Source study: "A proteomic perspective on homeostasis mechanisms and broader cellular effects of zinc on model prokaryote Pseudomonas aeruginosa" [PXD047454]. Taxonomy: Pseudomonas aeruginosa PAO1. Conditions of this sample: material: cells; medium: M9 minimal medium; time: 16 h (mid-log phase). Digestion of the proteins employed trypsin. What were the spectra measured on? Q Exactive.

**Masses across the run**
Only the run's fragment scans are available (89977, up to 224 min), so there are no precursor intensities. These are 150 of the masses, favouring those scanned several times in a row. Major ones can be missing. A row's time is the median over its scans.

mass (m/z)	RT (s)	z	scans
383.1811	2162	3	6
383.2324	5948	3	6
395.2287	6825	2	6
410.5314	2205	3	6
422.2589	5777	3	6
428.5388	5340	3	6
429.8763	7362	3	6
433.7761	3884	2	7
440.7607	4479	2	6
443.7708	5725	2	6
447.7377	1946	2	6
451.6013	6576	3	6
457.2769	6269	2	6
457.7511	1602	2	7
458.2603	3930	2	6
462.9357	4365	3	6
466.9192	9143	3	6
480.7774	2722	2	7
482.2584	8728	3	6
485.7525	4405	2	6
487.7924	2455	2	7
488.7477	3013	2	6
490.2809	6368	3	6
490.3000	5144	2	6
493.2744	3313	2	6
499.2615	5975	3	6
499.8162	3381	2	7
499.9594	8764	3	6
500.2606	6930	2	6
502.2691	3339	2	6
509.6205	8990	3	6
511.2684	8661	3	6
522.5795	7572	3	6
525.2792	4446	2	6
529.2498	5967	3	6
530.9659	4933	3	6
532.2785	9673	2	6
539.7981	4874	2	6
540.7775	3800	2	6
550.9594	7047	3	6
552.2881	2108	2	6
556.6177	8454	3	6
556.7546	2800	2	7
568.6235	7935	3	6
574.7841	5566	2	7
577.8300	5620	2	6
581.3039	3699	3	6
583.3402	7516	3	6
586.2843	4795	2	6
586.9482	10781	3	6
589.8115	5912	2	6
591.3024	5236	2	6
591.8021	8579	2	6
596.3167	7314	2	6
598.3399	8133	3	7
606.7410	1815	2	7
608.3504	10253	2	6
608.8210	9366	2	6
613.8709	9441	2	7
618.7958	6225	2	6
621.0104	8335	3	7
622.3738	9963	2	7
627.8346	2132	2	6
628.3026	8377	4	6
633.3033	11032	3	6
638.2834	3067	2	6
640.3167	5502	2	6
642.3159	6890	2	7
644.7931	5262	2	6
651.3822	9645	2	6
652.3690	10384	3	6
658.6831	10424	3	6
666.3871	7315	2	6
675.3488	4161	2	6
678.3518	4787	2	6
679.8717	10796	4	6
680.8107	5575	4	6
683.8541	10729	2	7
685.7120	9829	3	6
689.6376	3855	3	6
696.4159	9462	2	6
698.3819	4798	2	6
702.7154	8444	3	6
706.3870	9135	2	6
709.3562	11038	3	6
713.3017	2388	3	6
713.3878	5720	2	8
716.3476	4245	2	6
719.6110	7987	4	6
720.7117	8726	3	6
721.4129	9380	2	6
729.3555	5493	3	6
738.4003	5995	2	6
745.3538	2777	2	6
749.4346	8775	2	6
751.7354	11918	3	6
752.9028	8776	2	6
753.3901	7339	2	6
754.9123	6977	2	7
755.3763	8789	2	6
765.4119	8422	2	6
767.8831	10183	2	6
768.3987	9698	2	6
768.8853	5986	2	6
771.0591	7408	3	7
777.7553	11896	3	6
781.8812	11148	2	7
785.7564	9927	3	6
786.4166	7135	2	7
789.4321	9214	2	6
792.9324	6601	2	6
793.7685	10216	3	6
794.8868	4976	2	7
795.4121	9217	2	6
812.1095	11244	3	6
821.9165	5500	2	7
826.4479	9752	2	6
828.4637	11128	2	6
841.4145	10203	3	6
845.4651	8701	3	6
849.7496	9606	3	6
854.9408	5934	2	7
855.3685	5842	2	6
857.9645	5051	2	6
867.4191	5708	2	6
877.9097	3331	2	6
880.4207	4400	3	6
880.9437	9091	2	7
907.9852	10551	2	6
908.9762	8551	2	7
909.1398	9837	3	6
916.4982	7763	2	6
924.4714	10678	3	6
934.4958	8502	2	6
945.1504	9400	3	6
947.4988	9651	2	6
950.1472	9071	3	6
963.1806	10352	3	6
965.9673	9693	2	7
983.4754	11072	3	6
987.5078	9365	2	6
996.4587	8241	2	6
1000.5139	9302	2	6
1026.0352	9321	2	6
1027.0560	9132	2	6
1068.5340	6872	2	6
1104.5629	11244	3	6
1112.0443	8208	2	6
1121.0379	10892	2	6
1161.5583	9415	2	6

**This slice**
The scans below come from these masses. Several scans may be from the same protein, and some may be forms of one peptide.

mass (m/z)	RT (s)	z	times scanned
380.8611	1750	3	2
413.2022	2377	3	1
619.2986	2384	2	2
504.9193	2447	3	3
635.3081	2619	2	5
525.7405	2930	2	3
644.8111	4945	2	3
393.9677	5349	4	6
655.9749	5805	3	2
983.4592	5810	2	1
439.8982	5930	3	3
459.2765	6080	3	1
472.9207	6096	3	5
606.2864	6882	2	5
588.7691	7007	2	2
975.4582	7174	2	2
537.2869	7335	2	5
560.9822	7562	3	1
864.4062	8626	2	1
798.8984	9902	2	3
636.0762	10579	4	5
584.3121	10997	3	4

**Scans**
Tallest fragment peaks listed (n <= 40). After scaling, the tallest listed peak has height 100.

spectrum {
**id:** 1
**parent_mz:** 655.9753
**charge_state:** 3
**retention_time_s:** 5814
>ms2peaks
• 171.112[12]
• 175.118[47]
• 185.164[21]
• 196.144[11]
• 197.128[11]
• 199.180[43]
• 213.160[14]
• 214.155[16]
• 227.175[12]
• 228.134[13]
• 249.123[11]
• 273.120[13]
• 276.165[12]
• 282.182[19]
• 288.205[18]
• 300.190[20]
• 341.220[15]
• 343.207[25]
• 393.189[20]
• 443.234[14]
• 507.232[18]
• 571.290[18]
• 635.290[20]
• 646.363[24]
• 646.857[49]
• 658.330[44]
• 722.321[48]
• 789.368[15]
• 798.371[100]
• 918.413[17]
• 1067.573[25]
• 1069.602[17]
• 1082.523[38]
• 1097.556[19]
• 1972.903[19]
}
Possible identities:
- ASNAGGVAVSGLEMSQNAM(+15.99)R (confidence 0.90)
Protein: Glutamate dehydrogenase (gdhA, Q9HVJ7)
Annotation: 175.118 y1; 393.189 y3; 507.232 y4; 635.290 y5; 722.321 y6; 273.120 b3; 443.234 y4-CH4SO; 571.290 y5-CH4SO; 789.368 y7-CH4SO
Likely interfering peptide: LVSVLPNEDPAR (2+, m/z 655.36): 213.160 b2; 300.190 b3; 343.207 y3; 798.371 y7; 1097.556 y10

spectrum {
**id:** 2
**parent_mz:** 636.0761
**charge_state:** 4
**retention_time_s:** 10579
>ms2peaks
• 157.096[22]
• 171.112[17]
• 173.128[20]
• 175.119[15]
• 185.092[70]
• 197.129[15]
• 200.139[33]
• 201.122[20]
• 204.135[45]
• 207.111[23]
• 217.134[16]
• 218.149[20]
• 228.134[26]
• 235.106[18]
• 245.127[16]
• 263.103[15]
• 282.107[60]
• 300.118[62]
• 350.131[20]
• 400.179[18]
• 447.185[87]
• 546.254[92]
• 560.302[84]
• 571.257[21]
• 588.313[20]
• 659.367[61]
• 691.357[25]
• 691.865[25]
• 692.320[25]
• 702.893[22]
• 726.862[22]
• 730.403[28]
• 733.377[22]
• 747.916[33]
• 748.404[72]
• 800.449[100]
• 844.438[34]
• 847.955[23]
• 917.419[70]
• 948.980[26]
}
Possible identities:
- PSFDVVSELDKHELTNAVDNAIK (confidence 0.85)
Protein: Cyclic di-GMP-binding protein PA4395 (PA4395, Q9HW11) (or a close relative)
Annotation: 560.302 y5; 659.367 y6; 730.403 y7; 844.438 y8; 948.980 y17++; 185.092 b2; 447.185 b4; 546.254 b5; 157.096 a2; 350.131 internal SFD; 400.179 internal NAVD

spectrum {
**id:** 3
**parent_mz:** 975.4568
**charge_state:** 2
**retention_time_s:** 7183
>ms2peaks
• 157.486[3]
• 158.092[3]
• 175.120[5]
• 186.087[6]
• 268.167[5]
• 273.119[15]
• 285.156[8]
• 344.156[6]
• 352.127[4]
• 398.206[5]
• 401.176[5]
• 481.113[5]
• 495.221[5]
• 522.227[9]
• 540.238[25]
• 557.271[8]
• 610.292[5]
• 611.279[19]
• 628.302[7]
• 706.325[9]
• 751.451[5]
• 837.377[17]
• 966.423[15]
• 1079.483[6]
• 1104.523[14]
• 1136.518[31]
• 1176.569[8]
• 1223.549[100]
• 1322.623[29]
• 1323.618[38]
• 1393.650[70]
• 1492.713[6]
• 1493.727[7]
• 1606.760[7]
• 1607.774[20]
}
Compared with scan 1, this peptide measures about 16.01 Da lighter. Recurring here: scan 1's b3 and y1. Shifted by that mass: that scan's y6 to 706.325.
Possible identities:
- ASNAGGVAVSGLEMSQNAMR (confidence 0.99)
Protein: Glutamate dehydrogenase (gdhA, Q9HVJ7)
Annotation: 175.120 y1; 706.325 y6; 837.377 y7; 966.423 y8; 1079.483 y9; 1136.518 y10; 1223.549 y11; 1322.623 y12; 1393.650 y13; 1492.713 y14; 1606.760 y16; 273.119 b3; 344.156 b4; 401.176 b5; 557.271 b7; 628.302 b8; 158.092 y1-NH3; 540.238 b7-NH3; 610.292 b8-H2O; 611.279 b8-NH3; 186.087 internal NA; 285.156 internal AGGV; 1323.618 y12 M+1; 1493.727 y14 M+1

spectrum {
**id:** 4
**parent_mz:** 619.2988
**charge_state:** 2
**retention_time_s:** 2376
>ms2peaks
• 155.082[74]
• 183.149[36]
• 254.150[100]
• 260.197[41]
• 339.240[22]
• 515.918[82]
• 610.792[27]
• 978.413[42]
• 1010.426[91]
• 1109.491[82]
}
Possible identities:
- KVDSQC(+57.02)MEIK (confidence 0.90)
Protein: Cyclic di-GMP-binding protein PA4395 (PA4395, Q9HW11) (or a close relative)
Annotation: 260.197 y2; 1010.426 y8; 1109.491 y9; 978.413 b8; 610.792 precursor-NH3++

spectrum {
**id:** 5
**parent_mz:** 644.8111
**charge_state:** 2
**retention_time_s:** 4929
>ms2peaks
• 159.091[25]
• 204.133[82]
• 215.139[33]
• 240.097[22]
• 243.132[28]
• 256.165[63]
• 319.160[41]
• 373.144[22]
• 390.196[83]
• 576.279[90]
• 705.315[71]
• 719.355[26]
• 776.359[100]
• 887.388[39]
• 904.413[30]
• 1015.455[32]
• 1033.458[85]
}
Possible identities:
- AALEQAEWADGK (confidence 0.99)
Protein: PKHD-type hydroxylase PiuC (piuC, Q9HVQ7) (or a close relative)
Annotation: 204.133 y2; 319.160 y3; 390.196 y4; 576.279 y5; 705.315 y6; 776.359 y7; 904.413 y8; 1033.458 y9; 256.165 b3; 887.388 y8-NH3; 1015.455 y9-H2O; 215.139 internal LE-CO; 243.132 internal LE; 159.091 W immonium

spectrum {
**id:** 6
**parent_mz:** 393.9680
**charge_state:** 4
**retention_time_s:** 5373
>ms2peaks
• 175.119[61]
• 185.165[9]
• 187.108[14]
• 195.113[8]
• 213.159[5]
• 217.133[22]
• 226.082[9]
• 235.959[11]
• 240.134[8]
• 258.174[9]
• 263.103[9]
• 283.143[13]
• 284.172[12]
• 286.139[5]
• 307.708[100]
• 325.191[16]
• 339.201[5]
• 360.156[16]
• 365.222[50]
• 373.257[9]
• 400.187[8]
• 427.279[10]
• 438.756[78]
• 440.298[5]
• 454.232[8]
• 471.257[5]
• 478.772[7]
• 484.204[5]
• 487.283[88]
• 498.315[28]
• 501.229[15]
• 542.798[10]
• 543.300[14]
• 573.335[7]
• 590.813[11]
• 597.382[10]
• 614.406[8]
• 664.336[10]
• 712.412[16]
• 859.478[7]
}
Possible identities:
- VKENEPFDVALRR (confidence 0.99)
Protein: Small ribosomal subunit protein bS21 (rpsU, Q9I5V8)
Annotation: 175.119 y1; 258.174 y4++; 614.406 y5; 307.708 y5++; 365.222 y6++; 438.756 y7++; 487.283 y8++; 325.191 y8+++; 471.257 b4; 427.279 y3-NH3; 498.315 y4-NH3; 597.382 y5-NH3; 712.412 y6-NH3; 859.478 y7-NH3; 478.772 y8-NH3++; 542.798 y9-H2O++; 664.336 y11-H2O++; 339.201 b3-H2O; 454.232 b4-NH3; 263.103 internal FD; 286.139 internal DVA; 360.156 internal PFD; 440.298 internal VALR; 501.229 internal KENE

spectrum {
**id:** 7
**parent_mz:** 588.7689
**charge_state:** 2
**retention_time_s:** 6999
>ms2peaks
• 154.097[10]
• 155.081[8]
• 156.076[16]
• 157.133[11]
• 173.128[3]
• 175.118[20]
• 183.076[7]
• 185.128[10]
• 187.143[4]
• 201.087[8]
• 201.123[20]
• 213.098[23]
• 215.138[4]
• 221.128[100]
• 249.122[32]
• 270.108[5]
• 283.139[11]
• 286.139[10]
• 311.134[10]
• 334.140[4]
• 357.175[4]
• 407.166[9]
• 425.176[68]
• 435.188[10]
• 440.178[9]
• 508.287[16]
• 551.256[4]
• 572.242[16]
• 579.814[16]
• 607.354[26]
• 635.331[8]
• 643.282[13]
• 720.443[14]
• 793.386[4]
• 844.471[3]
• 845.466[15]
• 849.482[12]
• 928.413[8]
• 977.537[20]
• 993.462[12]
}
Possible identities: none found
Several fragments fit a peptide of similar m/z: QAGAEIVSFVR (2+, m/z 588.82): 175.118 y1; 508.287 y4; 607.354 y5; 720.443 y6; 849.482 y7; 977.537 y9

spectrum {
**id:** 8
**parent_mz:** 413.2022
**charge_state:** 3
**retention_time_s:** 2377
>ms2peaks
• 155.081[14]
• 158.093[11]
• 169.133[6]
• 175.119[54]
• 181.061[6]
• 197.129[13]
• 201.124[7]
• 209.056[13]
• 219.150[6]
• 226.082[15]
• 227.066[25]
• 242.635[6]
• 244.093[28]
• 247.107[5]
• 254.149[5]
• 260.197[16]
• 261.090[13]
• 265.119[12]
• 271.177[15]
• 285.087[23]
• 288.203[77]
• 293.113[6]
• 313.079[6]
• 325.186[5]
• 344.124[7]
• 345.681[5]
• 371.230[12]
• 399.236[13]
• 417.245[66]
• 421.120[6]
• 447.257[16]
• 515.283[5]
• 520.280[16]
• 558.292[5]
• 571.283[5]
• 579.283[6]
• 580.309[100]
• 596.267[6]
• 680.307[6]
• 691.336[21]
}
Possible identities:
- KVDSQC(+57.02)MEIK (confidence 0.90)
Protein: Cyclic di-GMP-binding protein PA4395 (PA4395, Q9HW11) (or a close relative)
Annotation: 260.197 y2; 520.280 y4; 680.307 y5; 558.292 b5; 371.230 y3-H2O; 325.186 b3-H2O

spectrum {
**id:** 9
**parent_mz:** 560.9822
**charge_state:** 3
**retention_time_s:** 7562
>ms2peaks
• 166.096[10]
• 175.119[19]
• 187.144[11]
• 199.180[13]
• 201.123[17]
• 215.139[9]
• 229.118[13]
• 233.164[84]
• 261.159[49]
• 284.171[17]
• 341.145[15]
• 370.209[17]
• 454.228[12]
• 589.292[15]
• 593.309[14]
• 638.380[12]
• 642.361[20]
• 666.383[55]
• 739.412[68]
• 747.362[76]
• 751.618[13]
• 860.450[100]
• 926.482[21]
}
Possible identities:
- LPAGDLVLYPGTSLHK (confidence 0.90)
Protein: PKHD-type hydroxylase PiuC (piuC, Q9HVQ7) (or a close relative)
Annotation: 284.171 y2; 642.361 y6; 739.412 y7; 370.209 y7++; 454.228 b5; 666.383 b7; 341.145 internal PAGD; 593.309 internal PGTSLH

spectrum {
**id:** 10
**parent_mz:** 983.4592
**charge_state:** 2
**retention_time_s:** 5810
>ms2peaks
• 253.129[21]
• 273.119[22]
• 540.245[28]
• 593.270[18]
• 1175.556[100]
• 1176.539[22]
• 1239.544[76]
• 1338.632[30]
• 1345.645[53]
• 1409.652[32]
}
Possible identities:
- ASNAGGVAVSGLEM(+15.99)SQNAMR (confidence 0.35)
- ASNAGGVAVSGLEMSQNAM(+15.99)R (confidence 0.25)
These differ only in where the modification sits.
Protein: Glutamate dehydrogenase (gdhA, Q9HVJ7), if the peptide is right
Annotation for the leading candidate: 1239.544 y11; 1338.632 y12; 1409.652 y13; 273.119 b3; 1345.645 y13-CH4SO; 540.245 b7-NH3

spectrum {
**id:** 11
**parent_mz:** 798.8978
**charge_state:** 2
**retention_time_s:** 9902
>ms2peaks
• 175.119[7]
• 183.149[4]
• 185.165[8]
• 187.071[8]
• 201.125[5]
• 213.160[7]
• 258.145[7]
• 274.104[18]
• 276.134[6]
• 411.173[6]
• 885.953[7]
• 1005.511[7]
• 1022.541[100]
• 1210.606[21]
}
Possible identities:
- GESLGMPLQFTNFR (confidence 0.90)
Protein: Cyclic di-GMP-binding protein PA4395 (PA4395, Q9HW11) (or a close relative)
Annotation: 175.119 y1; 1022.541 y8; 1210.606 y10; 187.071 b2; 274.104 b3; 1005.511 y8-NH3; 201.125 internal SL; 258.145 internal SLG; 276.134 internal QF

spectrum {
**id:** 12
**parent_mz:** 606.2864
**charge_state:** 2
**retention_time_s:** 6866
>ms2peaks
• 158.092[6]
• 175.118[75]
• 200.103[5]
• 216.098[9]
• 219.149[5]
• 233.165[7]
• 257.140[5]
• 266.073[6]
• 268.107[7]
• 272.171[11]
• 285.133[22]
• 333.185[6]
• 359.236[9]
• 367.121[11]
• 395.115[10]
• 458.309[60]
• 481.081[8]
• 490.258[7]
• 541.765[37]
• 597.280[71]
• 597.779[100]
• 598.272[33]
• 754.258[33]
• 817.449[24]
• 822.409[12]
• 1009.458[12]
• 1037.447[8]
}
Possible identities:
- ENEPFDVALR + a sodium ion in place of a proton (+21.982 Da) (site open) (confidence 0.90)
Protein: Small ribosomal subunit protein bS21 (rpsU, Q9I5V8)
Annotation: 175.118 y1; 359.236 y3; 458.309 y4; 817.449 y7; 266.073 b2; 395.115 b3; 754.258 b6; 1037.447 b9; 158.092 y1-NH3; 367.121 a3; 1009.458 a9; 597.280 precursor-H2O++; 597.779 precursor-NH3++

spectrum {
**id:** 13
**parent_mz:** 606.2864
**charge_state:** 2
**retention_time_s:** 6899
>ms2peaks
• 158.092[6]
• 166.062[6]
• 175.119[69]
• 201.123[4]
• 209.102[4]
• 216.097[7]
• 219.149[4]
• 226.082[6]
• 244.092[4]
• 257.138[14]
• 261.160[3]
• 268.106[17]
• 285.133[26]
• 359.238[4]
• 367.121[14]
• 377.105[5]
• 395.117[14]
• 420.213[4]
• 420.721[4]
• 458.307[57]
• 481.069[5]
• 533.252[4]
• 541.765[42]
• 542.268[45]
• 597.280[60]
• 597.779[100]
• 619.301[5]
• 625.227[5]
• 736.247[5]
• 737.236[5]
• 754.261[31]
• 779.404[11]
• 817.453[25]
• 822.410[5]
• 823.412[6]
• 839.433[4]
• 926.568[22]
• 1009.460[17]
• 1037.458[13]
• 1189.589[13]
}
The same precursor as scan 12. A modification may sit on another residue here, which would move the fragments between the two sites. Recurring here: that scan's b3, b6, b9, y1, y3, y4 and y7.
Possible identities:
- ENEPFDVALR + a sodium ion in place of a proton (+21.982 Da) (site open) (confidence 0.90)
Protein: Small ribosomal subunit protein bS21 (rpsU, Q9I5V8)
Annotation: 175.119 y1; 359.238 y3; 458.307 y4; 817.453 y7; 541.765 y9++; 244.092 b2; 395.117 b3; 754.261 b6; 1037.458 b9; 158.092 y1-NH3; 533.252 y9-NH3++; 226.082 b2-H2O; 377.105 b3-H2O; 736.247 b6-H2O; 737.236 b6-NH3; 216.097 a2; 367.121 a3; 1009.460 a9; 597.280 precursor-H2O++; 597.779 precursor-NH3++; 542.268 y9++ M+1

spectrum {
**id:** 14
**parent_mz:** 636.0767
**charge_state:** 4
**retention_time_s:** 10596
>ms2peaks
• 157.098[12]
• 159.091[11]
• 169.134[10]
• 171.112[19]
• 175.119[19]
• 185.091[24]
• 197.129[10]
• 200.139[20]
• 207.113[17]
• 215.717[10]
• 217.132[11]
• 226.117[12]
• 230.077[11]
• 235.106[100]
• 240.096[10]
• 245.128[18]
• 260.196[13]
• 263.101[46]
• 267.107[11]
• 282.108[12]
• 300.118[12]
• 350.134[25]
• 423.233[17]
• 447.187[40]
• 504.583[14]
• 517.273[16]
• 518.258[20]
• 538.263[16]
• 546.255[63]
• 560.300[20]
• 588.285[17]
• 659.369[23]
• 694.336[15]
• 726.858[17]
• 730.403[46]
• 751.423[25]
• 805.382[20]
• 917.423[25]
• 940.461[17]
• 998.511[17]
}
The same precursor as scan 2 and at about the same time. Shared peaks include that scan's b2, b4, b5, y5, y6 and y7.
Possible identities:
- PSFDVVSELDKHELTNAVDNAIK (confidence 0.90)
Protein: Cyclic di-GMP-binding protein PA4395 (PA4395, Q9HW11) (or a close relative)
Annotation: 260.196 y2; 560.300 y5; 659.369 y6; 730.403 y7; 998.511 y18++; 185.091 b2; 447.187 b4; 546.255 b5; 940.461 y17-NH3++; 157.098 a2; 518.258 a5; 350.134 internal SFD

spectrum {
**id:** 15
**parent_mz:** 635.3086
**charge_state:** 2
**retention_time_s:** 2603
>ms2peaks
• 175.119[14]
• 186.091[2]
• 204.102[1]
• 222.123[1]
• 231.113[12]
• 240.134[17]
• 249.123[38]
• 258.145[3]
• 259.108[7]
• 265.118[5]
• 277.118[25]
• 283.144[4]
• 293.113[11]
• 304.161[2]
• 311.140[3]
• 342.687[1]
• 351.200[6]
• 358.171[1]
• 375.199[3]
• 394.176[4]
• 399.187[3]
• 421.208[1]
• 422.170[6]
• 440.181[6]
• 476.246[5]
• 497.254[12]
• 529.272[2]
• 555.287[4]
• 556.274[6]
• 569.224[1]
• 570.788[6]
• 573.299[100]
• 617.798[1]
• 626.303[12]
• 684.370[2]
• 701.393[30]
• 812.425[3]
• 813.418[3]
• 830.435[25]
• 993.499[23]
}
Possible identities:
- EFYEKPTAER (confidence 0.99)
Protein: Small ribosomal subunit protein bS21 (rpsU, Q9I5V8)
Annotation: 175.119 y1; 304.161 y2; 375.199 y3; 476.246 y4; 573.299 y5; 701.393 y6; 351.200 y6++; 830.435 y7; 993.499 y8; 497.254 y8++; 570.788 y9++; 277.118 b2; 440.181 b3; 569.224 b4; 358.171 y3-NH3; 555.287 y5-H2O; 556.274 y5-NH3; 684.370 y6-NH3; 342.687 y6-NH3++; 812.425 y7-H2O; 259.108 b2-H2O; 422.170 b3-H2O; 249.123 a2; 626.303 precursor-H2O++; 240.134 internal EK-H2O; 258.145 internal EK; 265.118 internal YE-CO; 283.144 internal FY-CO; 293.113 internal YE; 311.140 internal FY; 399.187 internal PTAE; 421.208 internal YEK

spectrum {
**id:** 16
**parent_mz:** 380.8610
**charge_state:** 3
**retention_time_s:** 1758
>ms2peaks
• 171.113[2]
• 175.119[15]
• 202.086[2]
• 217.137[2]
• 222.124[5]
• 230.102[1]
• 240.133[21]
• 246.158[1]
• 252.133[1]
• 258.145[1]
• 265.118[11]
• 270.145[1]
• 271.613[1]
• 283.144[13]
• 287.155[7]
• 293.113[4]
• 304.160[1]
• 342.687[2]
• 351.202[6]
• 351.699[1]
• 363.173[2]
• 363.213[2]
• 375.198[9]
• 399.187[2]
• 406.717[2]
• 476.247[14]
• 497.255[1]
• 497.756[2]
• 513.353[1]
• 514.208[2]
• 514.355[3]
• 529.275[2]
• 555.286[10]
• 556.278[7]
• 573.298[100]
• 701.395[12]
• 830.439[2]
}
Compared with scan 15, the neutral mass is about 129.04 Da lighter. Shared peaks include that scan's y2, y3, y4, y5, y6, y6++, y7 and y8++.
Possible identities:
- FYEKPTAER (confidence 0.99)
Protein: Small ribosomal subunit protein bS21 (rpsU, Q9I5V8)
Annotation: 175.119 y1; 304.160 y2; 375.198 y3; 476.247 y4; 573.298 y5; 287.155 y5++; 701.395 y6; 351.202 y6++; 830.439 y7; 497.255 y8++; 555.286 y5-H2O; 556.278 y5-NH3; 342.687 y6-NH3++; 406.717 y7-H2O++; 283.144 a2; 240.133 internal EK-H2O; 252.133 internal PTA-H2O; 258.145 internal EK; 265.118 internal YE-CO; 270.145 internal PTA; 293.113 internal YE; 399.187 internal PTAE; 497.756 y8++ M+1

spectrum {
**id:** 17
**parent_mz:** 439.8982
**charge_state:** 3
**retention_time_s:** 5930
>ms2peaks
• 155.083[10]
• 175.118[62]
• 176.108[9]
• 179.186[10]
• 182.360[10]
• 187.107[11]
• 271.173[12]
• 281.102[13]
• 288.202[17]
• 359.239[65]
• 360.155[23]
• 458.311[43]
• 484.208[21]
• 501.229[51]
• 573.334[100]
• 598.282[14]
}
Against scan 12, the neutral mass is about 106.11 Da heavier. Shared peaks include scan 12's y1, y3 and y4. Moved by the same mass: that scan's b3 to 501.229 (b4 here).
Possible identities:
- KENEPFDVALR (confidence 0.99)
Protein: Small ribosomal subunit protein bS21 (rpsU, Q9I5V8)
Annotation: 175.118 y1; 288.202 y2; 359.239 y3; 458.311 y4; 573.334 y5; 501.229 b4; 598.282 b5; 271.173 y2-NH3; 360.155 internal PFD

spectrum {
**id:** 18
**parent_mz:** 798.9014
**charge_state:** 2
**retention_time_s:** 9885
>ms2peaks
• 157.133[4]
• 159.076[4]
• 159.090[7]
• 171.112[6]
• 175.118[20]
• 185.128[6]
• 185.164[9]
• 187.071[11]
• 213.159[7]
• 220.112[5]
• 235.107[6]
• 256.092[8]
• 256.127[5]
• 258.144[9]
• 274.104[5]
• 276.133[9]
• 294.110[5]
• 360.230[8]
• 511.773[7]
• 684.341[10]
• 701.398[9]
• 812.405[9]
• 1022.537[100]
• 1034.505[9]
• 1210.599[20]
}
Same precursor as scan 11 and at about the same time. Recurring here: that scan's b2, b3, y1, y8 and y10.
Possible identities:
- GESLGMPLQFTNFR (confidence 0.90)
Protein: Cyclic di-GMP-binding protein PA4395 (PA4395, Q9HW11) (or a close relative)
Annotation: 175.118 y1; 684.341 y5; 812.405 y6; 1022.537 y8; 511.773 y8++; 1210.599 y10; 187.071 b2; 274.104 b3; 256.092 b3-H2O; 159.076 a2; 171.112 internal LG; 258.144 internal SLG; 276.133 internal QF

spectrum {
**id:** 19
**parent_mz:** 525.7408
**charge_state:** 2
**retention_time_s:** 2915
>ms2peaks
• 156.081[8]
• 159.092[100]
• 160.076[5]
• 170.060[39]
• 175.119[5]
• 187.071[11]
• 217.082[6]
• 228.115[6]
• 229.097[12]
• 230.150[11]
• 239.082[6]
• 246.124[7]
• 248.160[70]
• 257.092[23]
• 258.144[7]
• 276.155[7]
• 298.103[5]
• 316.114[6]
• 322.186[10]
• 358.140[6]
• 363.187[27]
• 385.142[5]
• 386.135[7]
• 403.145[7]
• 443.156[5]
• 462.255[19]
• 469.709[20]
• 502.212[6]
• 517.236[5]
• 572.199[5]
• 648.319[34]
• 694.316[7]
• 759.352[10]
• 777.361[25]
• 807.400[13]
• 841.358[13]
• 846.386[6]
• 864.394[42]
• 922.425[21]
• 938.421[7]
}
Possible identities:
- WSEGEVDTK (confidence 0.99)
Protein: Glutamate dehydrogenase (gdhA, Q9HVJ7)
Annotation: 248.160 y2; 363.187 y3; 462.255 y4; 648.319 y6; 777.361 y7; 864.394 y8; 230.150 y2-H2O; 759.352 y7-H2O; 846.386 y8-H2O; 246.124 a2; 187.071 internal EG; 217.082 internal SE; 298.103 internal EGE-H2O; 316.114 internal EGE; 403.145 internal SEGE; 159.092 W immonium

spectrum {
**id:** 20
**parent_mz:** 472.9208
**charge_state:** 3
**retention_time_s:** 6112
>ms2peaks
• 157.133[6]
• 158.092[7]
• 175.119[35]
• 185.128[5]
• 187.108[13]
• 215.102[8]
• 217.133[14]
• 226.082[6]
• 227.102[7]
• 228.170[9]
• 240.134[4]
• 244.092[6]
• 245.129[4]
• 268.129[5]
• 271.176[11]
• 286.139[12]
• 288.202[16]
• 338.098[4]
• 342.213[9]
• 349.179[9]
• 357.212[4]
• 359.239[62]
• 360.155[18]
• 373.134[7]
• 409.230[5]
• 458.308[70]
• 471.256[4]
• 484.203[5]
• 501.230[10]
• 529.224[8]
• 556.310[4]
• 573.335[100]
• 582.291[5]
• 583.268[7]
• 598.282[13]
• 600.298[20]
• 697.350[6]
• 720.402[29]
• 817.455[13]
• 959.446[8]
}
Compared with scan 17, this peptide measures about 99.07 Da heavier. The peaks in common include that scan's y1, y2, y3, y4 and y5. Shifted by that mass: scan 17's b4 to 600.298 (b5 here), b5 to 697.350 (b6 here).
Possible identities:
- VKENEPFDVALR (confidence 0.99)
Protein: Small ribosomal subunit protein bS21 (rpsU, Q9I5V8)
Annotation: 175.119 y1; 288.202 y2; 359.239 y3; 458.308 y4; 573.335 y5; 720.402 y6; 817.455 y7; 409.230 y7++; 228.170 b2; 357.212 b3; 471.256 b4; 600.298 b5; 697.350 b6; 349.179 b6++; 959.446 b8; 158.092 y1-NH3; 271.176 y2-NH3; 342.213 y3-NH3; 556.310 y5-NH3; 582.291 b5-H2O; 583.268 b5-NH3; 157.133 internal AL-CO; 185.128 internal AL; 187.108 internal DV-CO; 215.102 internal DV; 217.133 internal PF-CO; 226.082 internal EN-H2O; 227.102 internal EP; 244.092 internal EN; 245.129 internal PF; 286.139 internal DVA; 360.155 internal PFD; 373.134 internal ENE; 501.230 internal KENE

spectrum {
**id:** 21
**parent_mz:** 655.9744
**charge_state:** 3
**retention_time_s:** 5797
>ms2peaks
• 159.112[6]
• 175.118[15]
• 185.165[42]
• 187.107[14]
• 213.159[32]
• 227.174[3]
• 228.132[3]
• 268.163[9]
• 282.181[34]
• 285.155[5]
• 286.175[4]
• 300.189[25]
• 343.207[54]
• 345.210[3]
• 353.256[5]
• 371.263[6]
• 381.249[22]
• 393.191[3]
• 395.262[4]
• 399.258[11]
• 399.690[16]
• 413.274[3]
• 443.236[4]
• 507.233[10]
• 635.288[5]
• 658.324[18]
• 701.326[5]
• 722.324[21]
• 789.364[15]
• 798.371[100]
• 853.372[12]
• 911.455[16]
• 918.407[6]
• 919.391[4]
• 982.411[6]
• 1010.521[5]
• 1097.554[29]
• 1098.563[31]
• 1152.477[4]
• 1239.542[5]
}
The same precursor as scan 1 and at about the same time. The peaks in common include scan 1's y1, y3, y4, y5 and y6.
Possible identities:
- ASNAGGVAVSGLEMSQNAM(+15.99)R (confidence 0.90)
Protein: Glutamate dehydrogenase (gdhA, Q9HVJ7)
Annotation: 175.118 y1; 393.191 y3; 507.233 y4; 635.288 y5; 722.324 y6; 853.372 y7; 982.411 y8; 1239.542 y11; 443.236 y4-CH4SO; 658.324 y6-CH4SO; 789.364 y7-CH4SO; 918.407 y8-CH4SO
Likely interfering peptide: LVSVLPNEDPAR (2+, m/z 655.36): 213.159 b2; 300.189 b3; 343.207 y3; 399.258 b4; 798.371 y7; 911.455 y8; 1010.521 y9; 1097.554 y10

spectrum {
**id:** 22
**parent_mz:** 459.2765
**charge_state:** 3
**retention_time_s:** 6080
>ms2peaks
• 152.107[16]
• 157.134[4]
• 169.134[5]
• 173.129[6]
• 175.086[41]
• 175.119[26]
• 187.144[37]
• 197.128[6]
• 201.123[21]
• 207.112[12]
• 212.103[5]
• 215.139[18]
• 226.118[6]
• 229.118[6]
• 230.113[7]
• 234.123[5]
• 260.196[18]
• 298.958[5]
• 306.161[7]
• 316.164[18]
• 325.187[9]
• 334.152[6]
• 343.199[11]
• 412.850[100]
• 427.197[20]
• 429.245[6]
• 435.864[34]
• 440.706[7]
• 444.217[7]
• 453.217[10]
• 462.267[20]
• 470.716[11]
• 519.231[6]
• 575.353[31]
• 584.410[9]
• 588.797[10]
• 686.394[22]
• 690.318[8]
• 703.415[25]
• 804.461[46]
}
Possible identities: unassigned

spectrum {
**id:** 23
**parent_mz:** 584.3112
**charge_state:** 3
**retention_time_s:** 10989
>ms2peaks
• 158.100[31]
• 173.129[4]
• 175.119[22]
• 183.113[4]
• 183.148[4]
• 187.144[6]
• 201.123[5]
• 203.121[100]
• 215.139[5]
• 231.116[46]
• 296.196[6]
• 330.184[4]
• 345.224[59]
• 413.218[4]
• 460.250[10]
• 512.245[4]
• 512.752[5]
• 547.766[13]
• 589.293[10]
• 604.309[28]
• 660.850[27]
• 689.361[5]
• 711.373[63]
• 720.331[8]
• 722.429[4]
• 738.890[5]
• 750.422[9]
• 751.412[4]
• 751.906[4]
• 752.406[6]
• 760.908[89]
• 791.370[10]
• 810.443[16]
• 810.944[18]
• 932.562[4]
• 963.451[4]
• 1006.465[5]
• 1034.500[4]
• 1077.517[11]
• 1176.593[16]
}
Possible identities:
- MVVYRRVTGQGQNSR (confidence 0.60)
Protein: Type IV secretory pathway, VirB4 components (A0A894XHM1), if the peptide is right
Annotation: 175.119 y1; 711.373 y12++; 760.908 y13++; 810.443 y14++; 231.116 b2; 330.184 b3; 751.906 y13-H2O++; 203.121 a2; 173.129 internal VT-CO; 183.113 internal VT-H2O; 201.123 internal VT; 752.406 y13-H2O++ M+1; 810.944 y14++ M+1

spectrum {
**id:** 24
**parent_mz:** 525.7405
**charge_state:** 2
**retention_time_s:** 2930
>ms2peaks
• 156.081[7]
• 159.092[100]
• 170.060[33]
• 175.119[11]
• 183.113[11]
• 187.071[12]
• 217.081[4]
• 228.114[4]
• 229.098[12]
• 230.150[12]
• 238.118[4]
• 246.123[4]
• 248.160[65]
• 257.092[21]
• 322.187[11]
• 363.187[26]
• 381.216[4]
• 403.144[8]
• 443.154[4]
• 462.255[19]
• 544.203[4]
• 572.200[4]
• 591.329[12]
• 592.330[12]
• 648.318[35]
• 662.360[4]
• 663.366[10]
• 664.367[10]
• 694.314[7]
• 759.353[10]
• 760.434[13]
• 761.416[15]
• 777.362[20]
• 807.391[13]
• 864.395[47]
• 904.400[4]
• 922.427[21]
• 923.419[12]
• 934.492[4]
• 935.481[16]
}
Same precursor as scan 19 and at about the same time. Recurring here: that scan's y2, y3, y4, y6, y7 and y8.
Possible identities:
- WSEGEVDTK (confidence 0.99)
Protein: Glutamate dehydrogenase (gdhA, Q9HVJ7)
Annotation: 248.160 y2; 363.187 y3; 462.255 y4; 648.318 y6; 777.362 y7; 864.395 y8; 230.150 y2-H2O; 759.353 y7-H2O; 246.123 a2; 187.071 internal EG; 217.081 internal SE; 403.144 internal SEGE; 159.092 W immonium

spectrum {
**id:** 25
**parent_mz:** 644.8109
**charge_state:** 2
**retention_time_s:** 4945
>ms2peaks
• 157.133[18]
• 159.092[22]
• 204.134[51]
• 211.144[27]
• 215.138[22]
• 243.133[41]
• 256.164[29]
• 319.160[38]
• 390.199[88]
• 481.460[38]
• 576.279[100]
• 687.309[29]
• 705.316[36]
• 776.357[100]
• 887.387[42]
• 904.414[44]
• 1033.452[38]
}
The same precursor as scan 5 and at about the same time. The peaks in common include scan 5's y2, y3, y4, y5, y6, y7, y8 and y9.
Possible identities:
- AALEQAEWADGK (confidence 0.99)
Protein: PKHD-type hydroxylase PiuC (piuC, Q9HVQ7) (or a close relative)
Annotation: 204.134 y2; 319.160 y3; 390.199 y4; 576.279 y5; 705.316 y6; 776.357 y7; 904.414 y8; 1033.452 y9; 256.164 b3; 687.309 y6-H2O; 887.387 y8-NH3; 215.138 internal LE-CO; 243.133 internal LE; 159.092 W immonium

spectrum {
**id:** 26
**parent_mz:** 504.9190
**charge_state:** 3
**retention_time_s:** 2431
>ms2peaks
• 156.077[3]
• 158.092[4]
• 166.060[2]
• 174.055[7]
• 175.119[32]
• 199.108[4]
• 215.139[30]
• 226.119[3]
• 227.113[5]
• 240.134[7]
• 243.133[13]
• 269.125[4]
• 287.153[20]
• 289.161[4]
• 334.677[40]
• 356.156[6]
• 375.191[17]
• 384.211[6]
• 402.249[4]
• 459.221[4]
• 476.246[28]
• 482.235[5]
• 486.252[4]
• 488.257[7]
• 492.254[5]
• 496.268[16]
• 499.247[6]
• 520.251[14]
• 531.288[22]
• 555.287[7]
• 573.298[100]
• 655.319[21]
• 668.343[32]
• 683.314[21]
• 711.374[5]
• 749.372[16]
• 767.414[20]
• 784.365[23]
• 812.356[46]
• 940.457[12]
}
Against scan 15, the neutral mass is about 243.13 Da heavier. Shared peaks include that scan's y1, y4 and y5. Moved by the same mass: scan 15's b2 to 520.251 (b4 here), b3 to 683.314 (b5 here), b4 to 812.356 (b6 here).
Possible identities:
- SREFYEKPTAER (confidence 0.99)
Protein: Small ribosomal subunit protein bS21 (rpsU, Q9I5V8)
Annotation: 175.119 y1; 476.246 y4; 573.298 y5; 287.153 y5++; 520.251 b4; 683.314 b5; 812.356 b6; 940.457 b7; 158.092 y1-NH3; 459.221 y4-NH3; 555.287 y5-H2O; 227.113 b2-NH3; 356.156 b3-NH3; 492.254 a4; 655.319 a5; 784.365 a6; 499.247 precursor-NH3+++; 199.108 internal PT

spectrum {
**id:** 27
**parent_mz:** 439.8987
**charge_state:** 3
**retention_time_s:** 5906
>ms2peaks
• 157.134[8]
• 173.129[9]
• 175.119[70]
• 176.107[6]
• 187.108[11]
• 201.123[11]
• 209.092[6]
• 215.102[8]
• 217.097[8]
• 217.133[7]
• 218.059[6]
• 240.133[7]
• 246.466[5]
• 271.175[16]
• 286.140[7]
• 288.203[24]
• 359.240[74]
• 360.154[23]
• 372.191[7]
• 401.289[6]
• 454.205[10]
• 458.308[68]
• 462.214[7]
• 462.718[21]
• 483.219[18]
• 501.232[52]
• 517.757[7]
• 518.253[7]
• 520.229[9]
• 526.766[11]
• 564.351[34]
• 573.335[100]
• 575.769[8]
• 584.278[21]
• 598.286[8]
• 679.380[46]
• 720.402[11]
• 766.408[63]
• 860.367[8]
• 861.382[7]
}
The same precursor as scan 17 and at about the same time. Recurring here: scan 17's b4, b5, y1, y2, y3, y4 and y5.
Possible identities:
- KENEPFDVALR (confidence 0.99)
Protein: Small ribosomal subunit protein bS21 (rpsU, Q9I5V8)
Annotation: 175.119 y1; 288.203 y2; 359.240 y3; 458.308 y4; 573.335 y5; 720.402 y6; 372.191 b3; 501.232 b4; 598.286 b5; 860.367 b7; 271.175 y2-NH3; 240.133 b2-H2O; 483.219 b4-H2O; 187.108 internal DV-CO; 215.102 internal DV; 286.140 internal DVA; 360.154 internal PFD

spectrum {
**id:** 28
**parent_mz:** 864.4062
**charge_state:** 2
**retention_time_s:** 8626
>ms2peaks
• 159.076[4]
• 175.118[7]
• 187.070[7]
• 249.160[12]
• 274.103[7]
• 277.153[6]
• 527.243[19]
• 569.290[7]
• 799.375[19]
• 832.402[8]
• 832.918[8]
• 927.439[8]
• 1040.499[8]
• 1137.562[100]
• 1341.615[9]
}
Against scan 18, this peptide measures about 131.01 Da heavier. Shared peaks include scan 18's b2 and b3. Moved by the same mass: scan 18's y10 to 1341.615 (y11 here).
Possible identities:
- GESLGM(+15.99)PLQFTNFRD (confidence 0.99)
Protein: Cyclic di-GMP-binding protein PA4395 (PA4395, Q9HW11) (or a close relative)
Annotation: 799.375 y6; 927.439 y7; 1040.499 y8; 1137.562 y9; 569.290 y9++; 1341.615 y11; 187.070 b2; 274.103 b3; 527.243 b6-CH4SO; 159.076 a2; 832.402 precursor-CH4SO++

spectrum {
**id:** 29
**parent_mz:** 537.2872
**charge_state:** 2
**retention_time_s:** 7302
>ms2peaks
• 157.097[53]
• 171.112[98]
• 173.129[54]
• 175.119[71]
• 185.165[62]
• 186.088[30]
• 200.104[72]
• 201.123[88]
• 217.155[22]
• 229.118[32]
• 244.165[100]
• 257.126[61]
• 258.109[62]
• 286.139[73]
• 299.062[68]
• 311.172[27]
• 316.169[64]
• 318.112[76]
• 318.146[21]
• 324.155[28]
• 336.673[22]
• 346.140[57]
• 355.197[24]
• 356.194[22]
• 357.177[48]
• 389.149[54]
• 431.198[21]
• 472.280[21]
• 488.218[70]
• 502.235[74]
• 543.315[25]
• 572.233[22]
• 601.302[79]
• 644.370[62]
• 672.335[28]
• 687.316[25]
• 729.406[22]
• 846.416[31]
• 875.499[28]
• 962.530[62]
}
Possible identities:
- VADAMLAQGVV (confidence 0.99)
Protein: Glutamate dehydrogenase (gdhA, Q9HVJ7)
Annotation: 217.155 y2; 171.112 b2; 286.139 b3; 357.177 b4; 488.218 b5; 601.302 b6; 672.335 b7; 257.126 internal AQG; 258.109 internal ADA; 316.169 internal AML; 318.112 internal DAM; 356.194 internal AQGV; 389.149 internal ADAM; 431.198 internal DAML

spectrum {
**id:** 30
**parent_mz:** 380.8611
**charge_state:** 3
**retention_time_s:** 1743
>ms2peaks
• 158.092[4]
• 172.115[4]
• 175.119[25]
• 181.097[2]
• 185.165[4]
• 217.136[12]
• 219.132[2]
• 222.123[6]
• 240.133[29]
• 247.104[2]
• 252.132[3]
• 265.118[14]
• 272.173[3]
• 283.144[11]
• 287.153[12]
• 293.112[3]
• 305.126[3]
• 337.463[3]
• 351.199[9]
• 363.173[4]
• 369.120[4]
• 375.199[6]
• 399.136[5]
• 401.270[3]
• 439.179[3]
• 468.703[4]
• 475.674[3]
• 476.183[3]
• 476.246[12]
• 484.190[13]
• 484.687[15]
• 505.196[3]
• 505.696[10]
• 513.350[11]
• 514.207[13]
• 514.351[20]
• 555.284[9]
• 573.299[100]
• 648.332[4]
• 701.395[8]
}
Same precursor as scan 16 and at about the same time. Recurring here: that scan's y1, y3, y4, y5, y5++, y6 and y6++.
Possible identities:
- FYEKPTAER (confidence 0.99)
Protein: Small ribosomal subunit protein bS21 (rpsU, Q9I5V8)
Annotation: 175.119 y1; 375.199 y3; 476.246 y4; 573.299 y5; 287.153 y5++; 701.395 y6; 351.199 y6++; 158.092 y1-NH3; 555.284 y5-H2O; 283.144 a2; 265.118 internal YE-CO; 293.112 internal YE

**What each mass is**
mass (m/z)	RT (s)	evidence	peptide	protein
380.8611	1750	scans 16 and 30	FYEKPTAER	rpsU
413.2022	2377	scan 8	KVDSQC(+57.02)MEIK	PA4395 (or a close relative)
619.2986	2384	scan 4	KVDSQC(+57.02)MEIK	PA4395 (or a close relative)
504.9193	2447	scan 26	SREFYEKPTAER	rpsU
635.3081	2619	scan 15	EFYEKPTAER	rpsU
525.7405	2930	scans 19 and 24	WSEGEVDTK	gdhA
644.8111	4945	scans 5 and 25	AALEQAEWADGK	piuC (or a close relative)
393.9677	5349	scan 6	VKENEPFDVALRR	rpsU
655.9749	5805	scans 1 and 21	ASNAGGVAVSGLEMSQNAM(+15.99)R	gdhA
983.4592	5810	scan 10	ASNAGGVAVSGLEM(+15.99)SQNAMR (only a guess)	gdhA, if the peptide is right
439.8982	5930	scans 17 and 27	KENEPFDVALR	rpsU
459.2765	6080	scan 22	unknown	-
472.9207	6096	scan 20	VKENEPFDVALR	rpsU
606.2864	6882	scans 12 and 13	ENEPFDVALR + a sodium ion in place of a proton (+21.982 Da) (site open)	rpsU
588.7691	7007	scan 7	unknown	-
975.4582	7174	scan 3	ASNAGGVAVSGLEMSQNAMR	gdhA
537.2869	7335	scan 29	VADAMLAQGVV	gdhA
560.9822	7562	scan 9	LPAGDLVLYPGTSLHK	piuC (or a close relative)
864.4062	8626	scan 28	GESLGM(+15.99)PLQFTNFRD	PA4395 (or a close relative)
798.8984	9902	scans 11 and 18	GESLGMPLQFTNFR	PA4395 (or a close relative)
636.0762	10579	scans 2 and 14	PSFDVVSELDKHELTNAVDNAIK	PA4395 (or a close relative)
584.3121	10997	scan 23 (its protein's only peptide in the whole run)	MVVYRRVTGQGQNSR (uncertain)	Type IV secretory pathway, VirB4 components (A0A894XHM1), if the peptide is right (rests on one peptide)

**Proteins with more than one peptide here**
- Scans 1, 3, 19, 21, 24 and 29: 3 peptides of Glutamate dehydrogenase (gdhA, Q9HVJ7). These scans cover residues 369-388, 391-399 and 435-445 of its 445 residues. Scan 10 may belong here too.
- Scans 2, 4, 8, 11, 14, 18 and 28: 4 peptides of Cyclic di-GMP-binding protein PA4395 (PA4395, Q9HW11). These scans cover residues 2-24, 70-79 and 145-159 of its 159 residues. Each could also come from a close relative.
- Scans 5, 9 and 25: 2 peptides of PKHD-type hydroxylase PiuC (piuC, Q9HVQ7). These scans cover residues 19-30 and 145-160 of its 226 residues. Each could also come from a close relative.
- Scans 6, 12, 13, 15, 16, 17, 20, 26, 27 and 30: 7 peptides of Small ribosomal subunit protein bS21 (rpsU, Q9I5V8). These scans cover residues 6-18 and 34-45 of its 71 residues.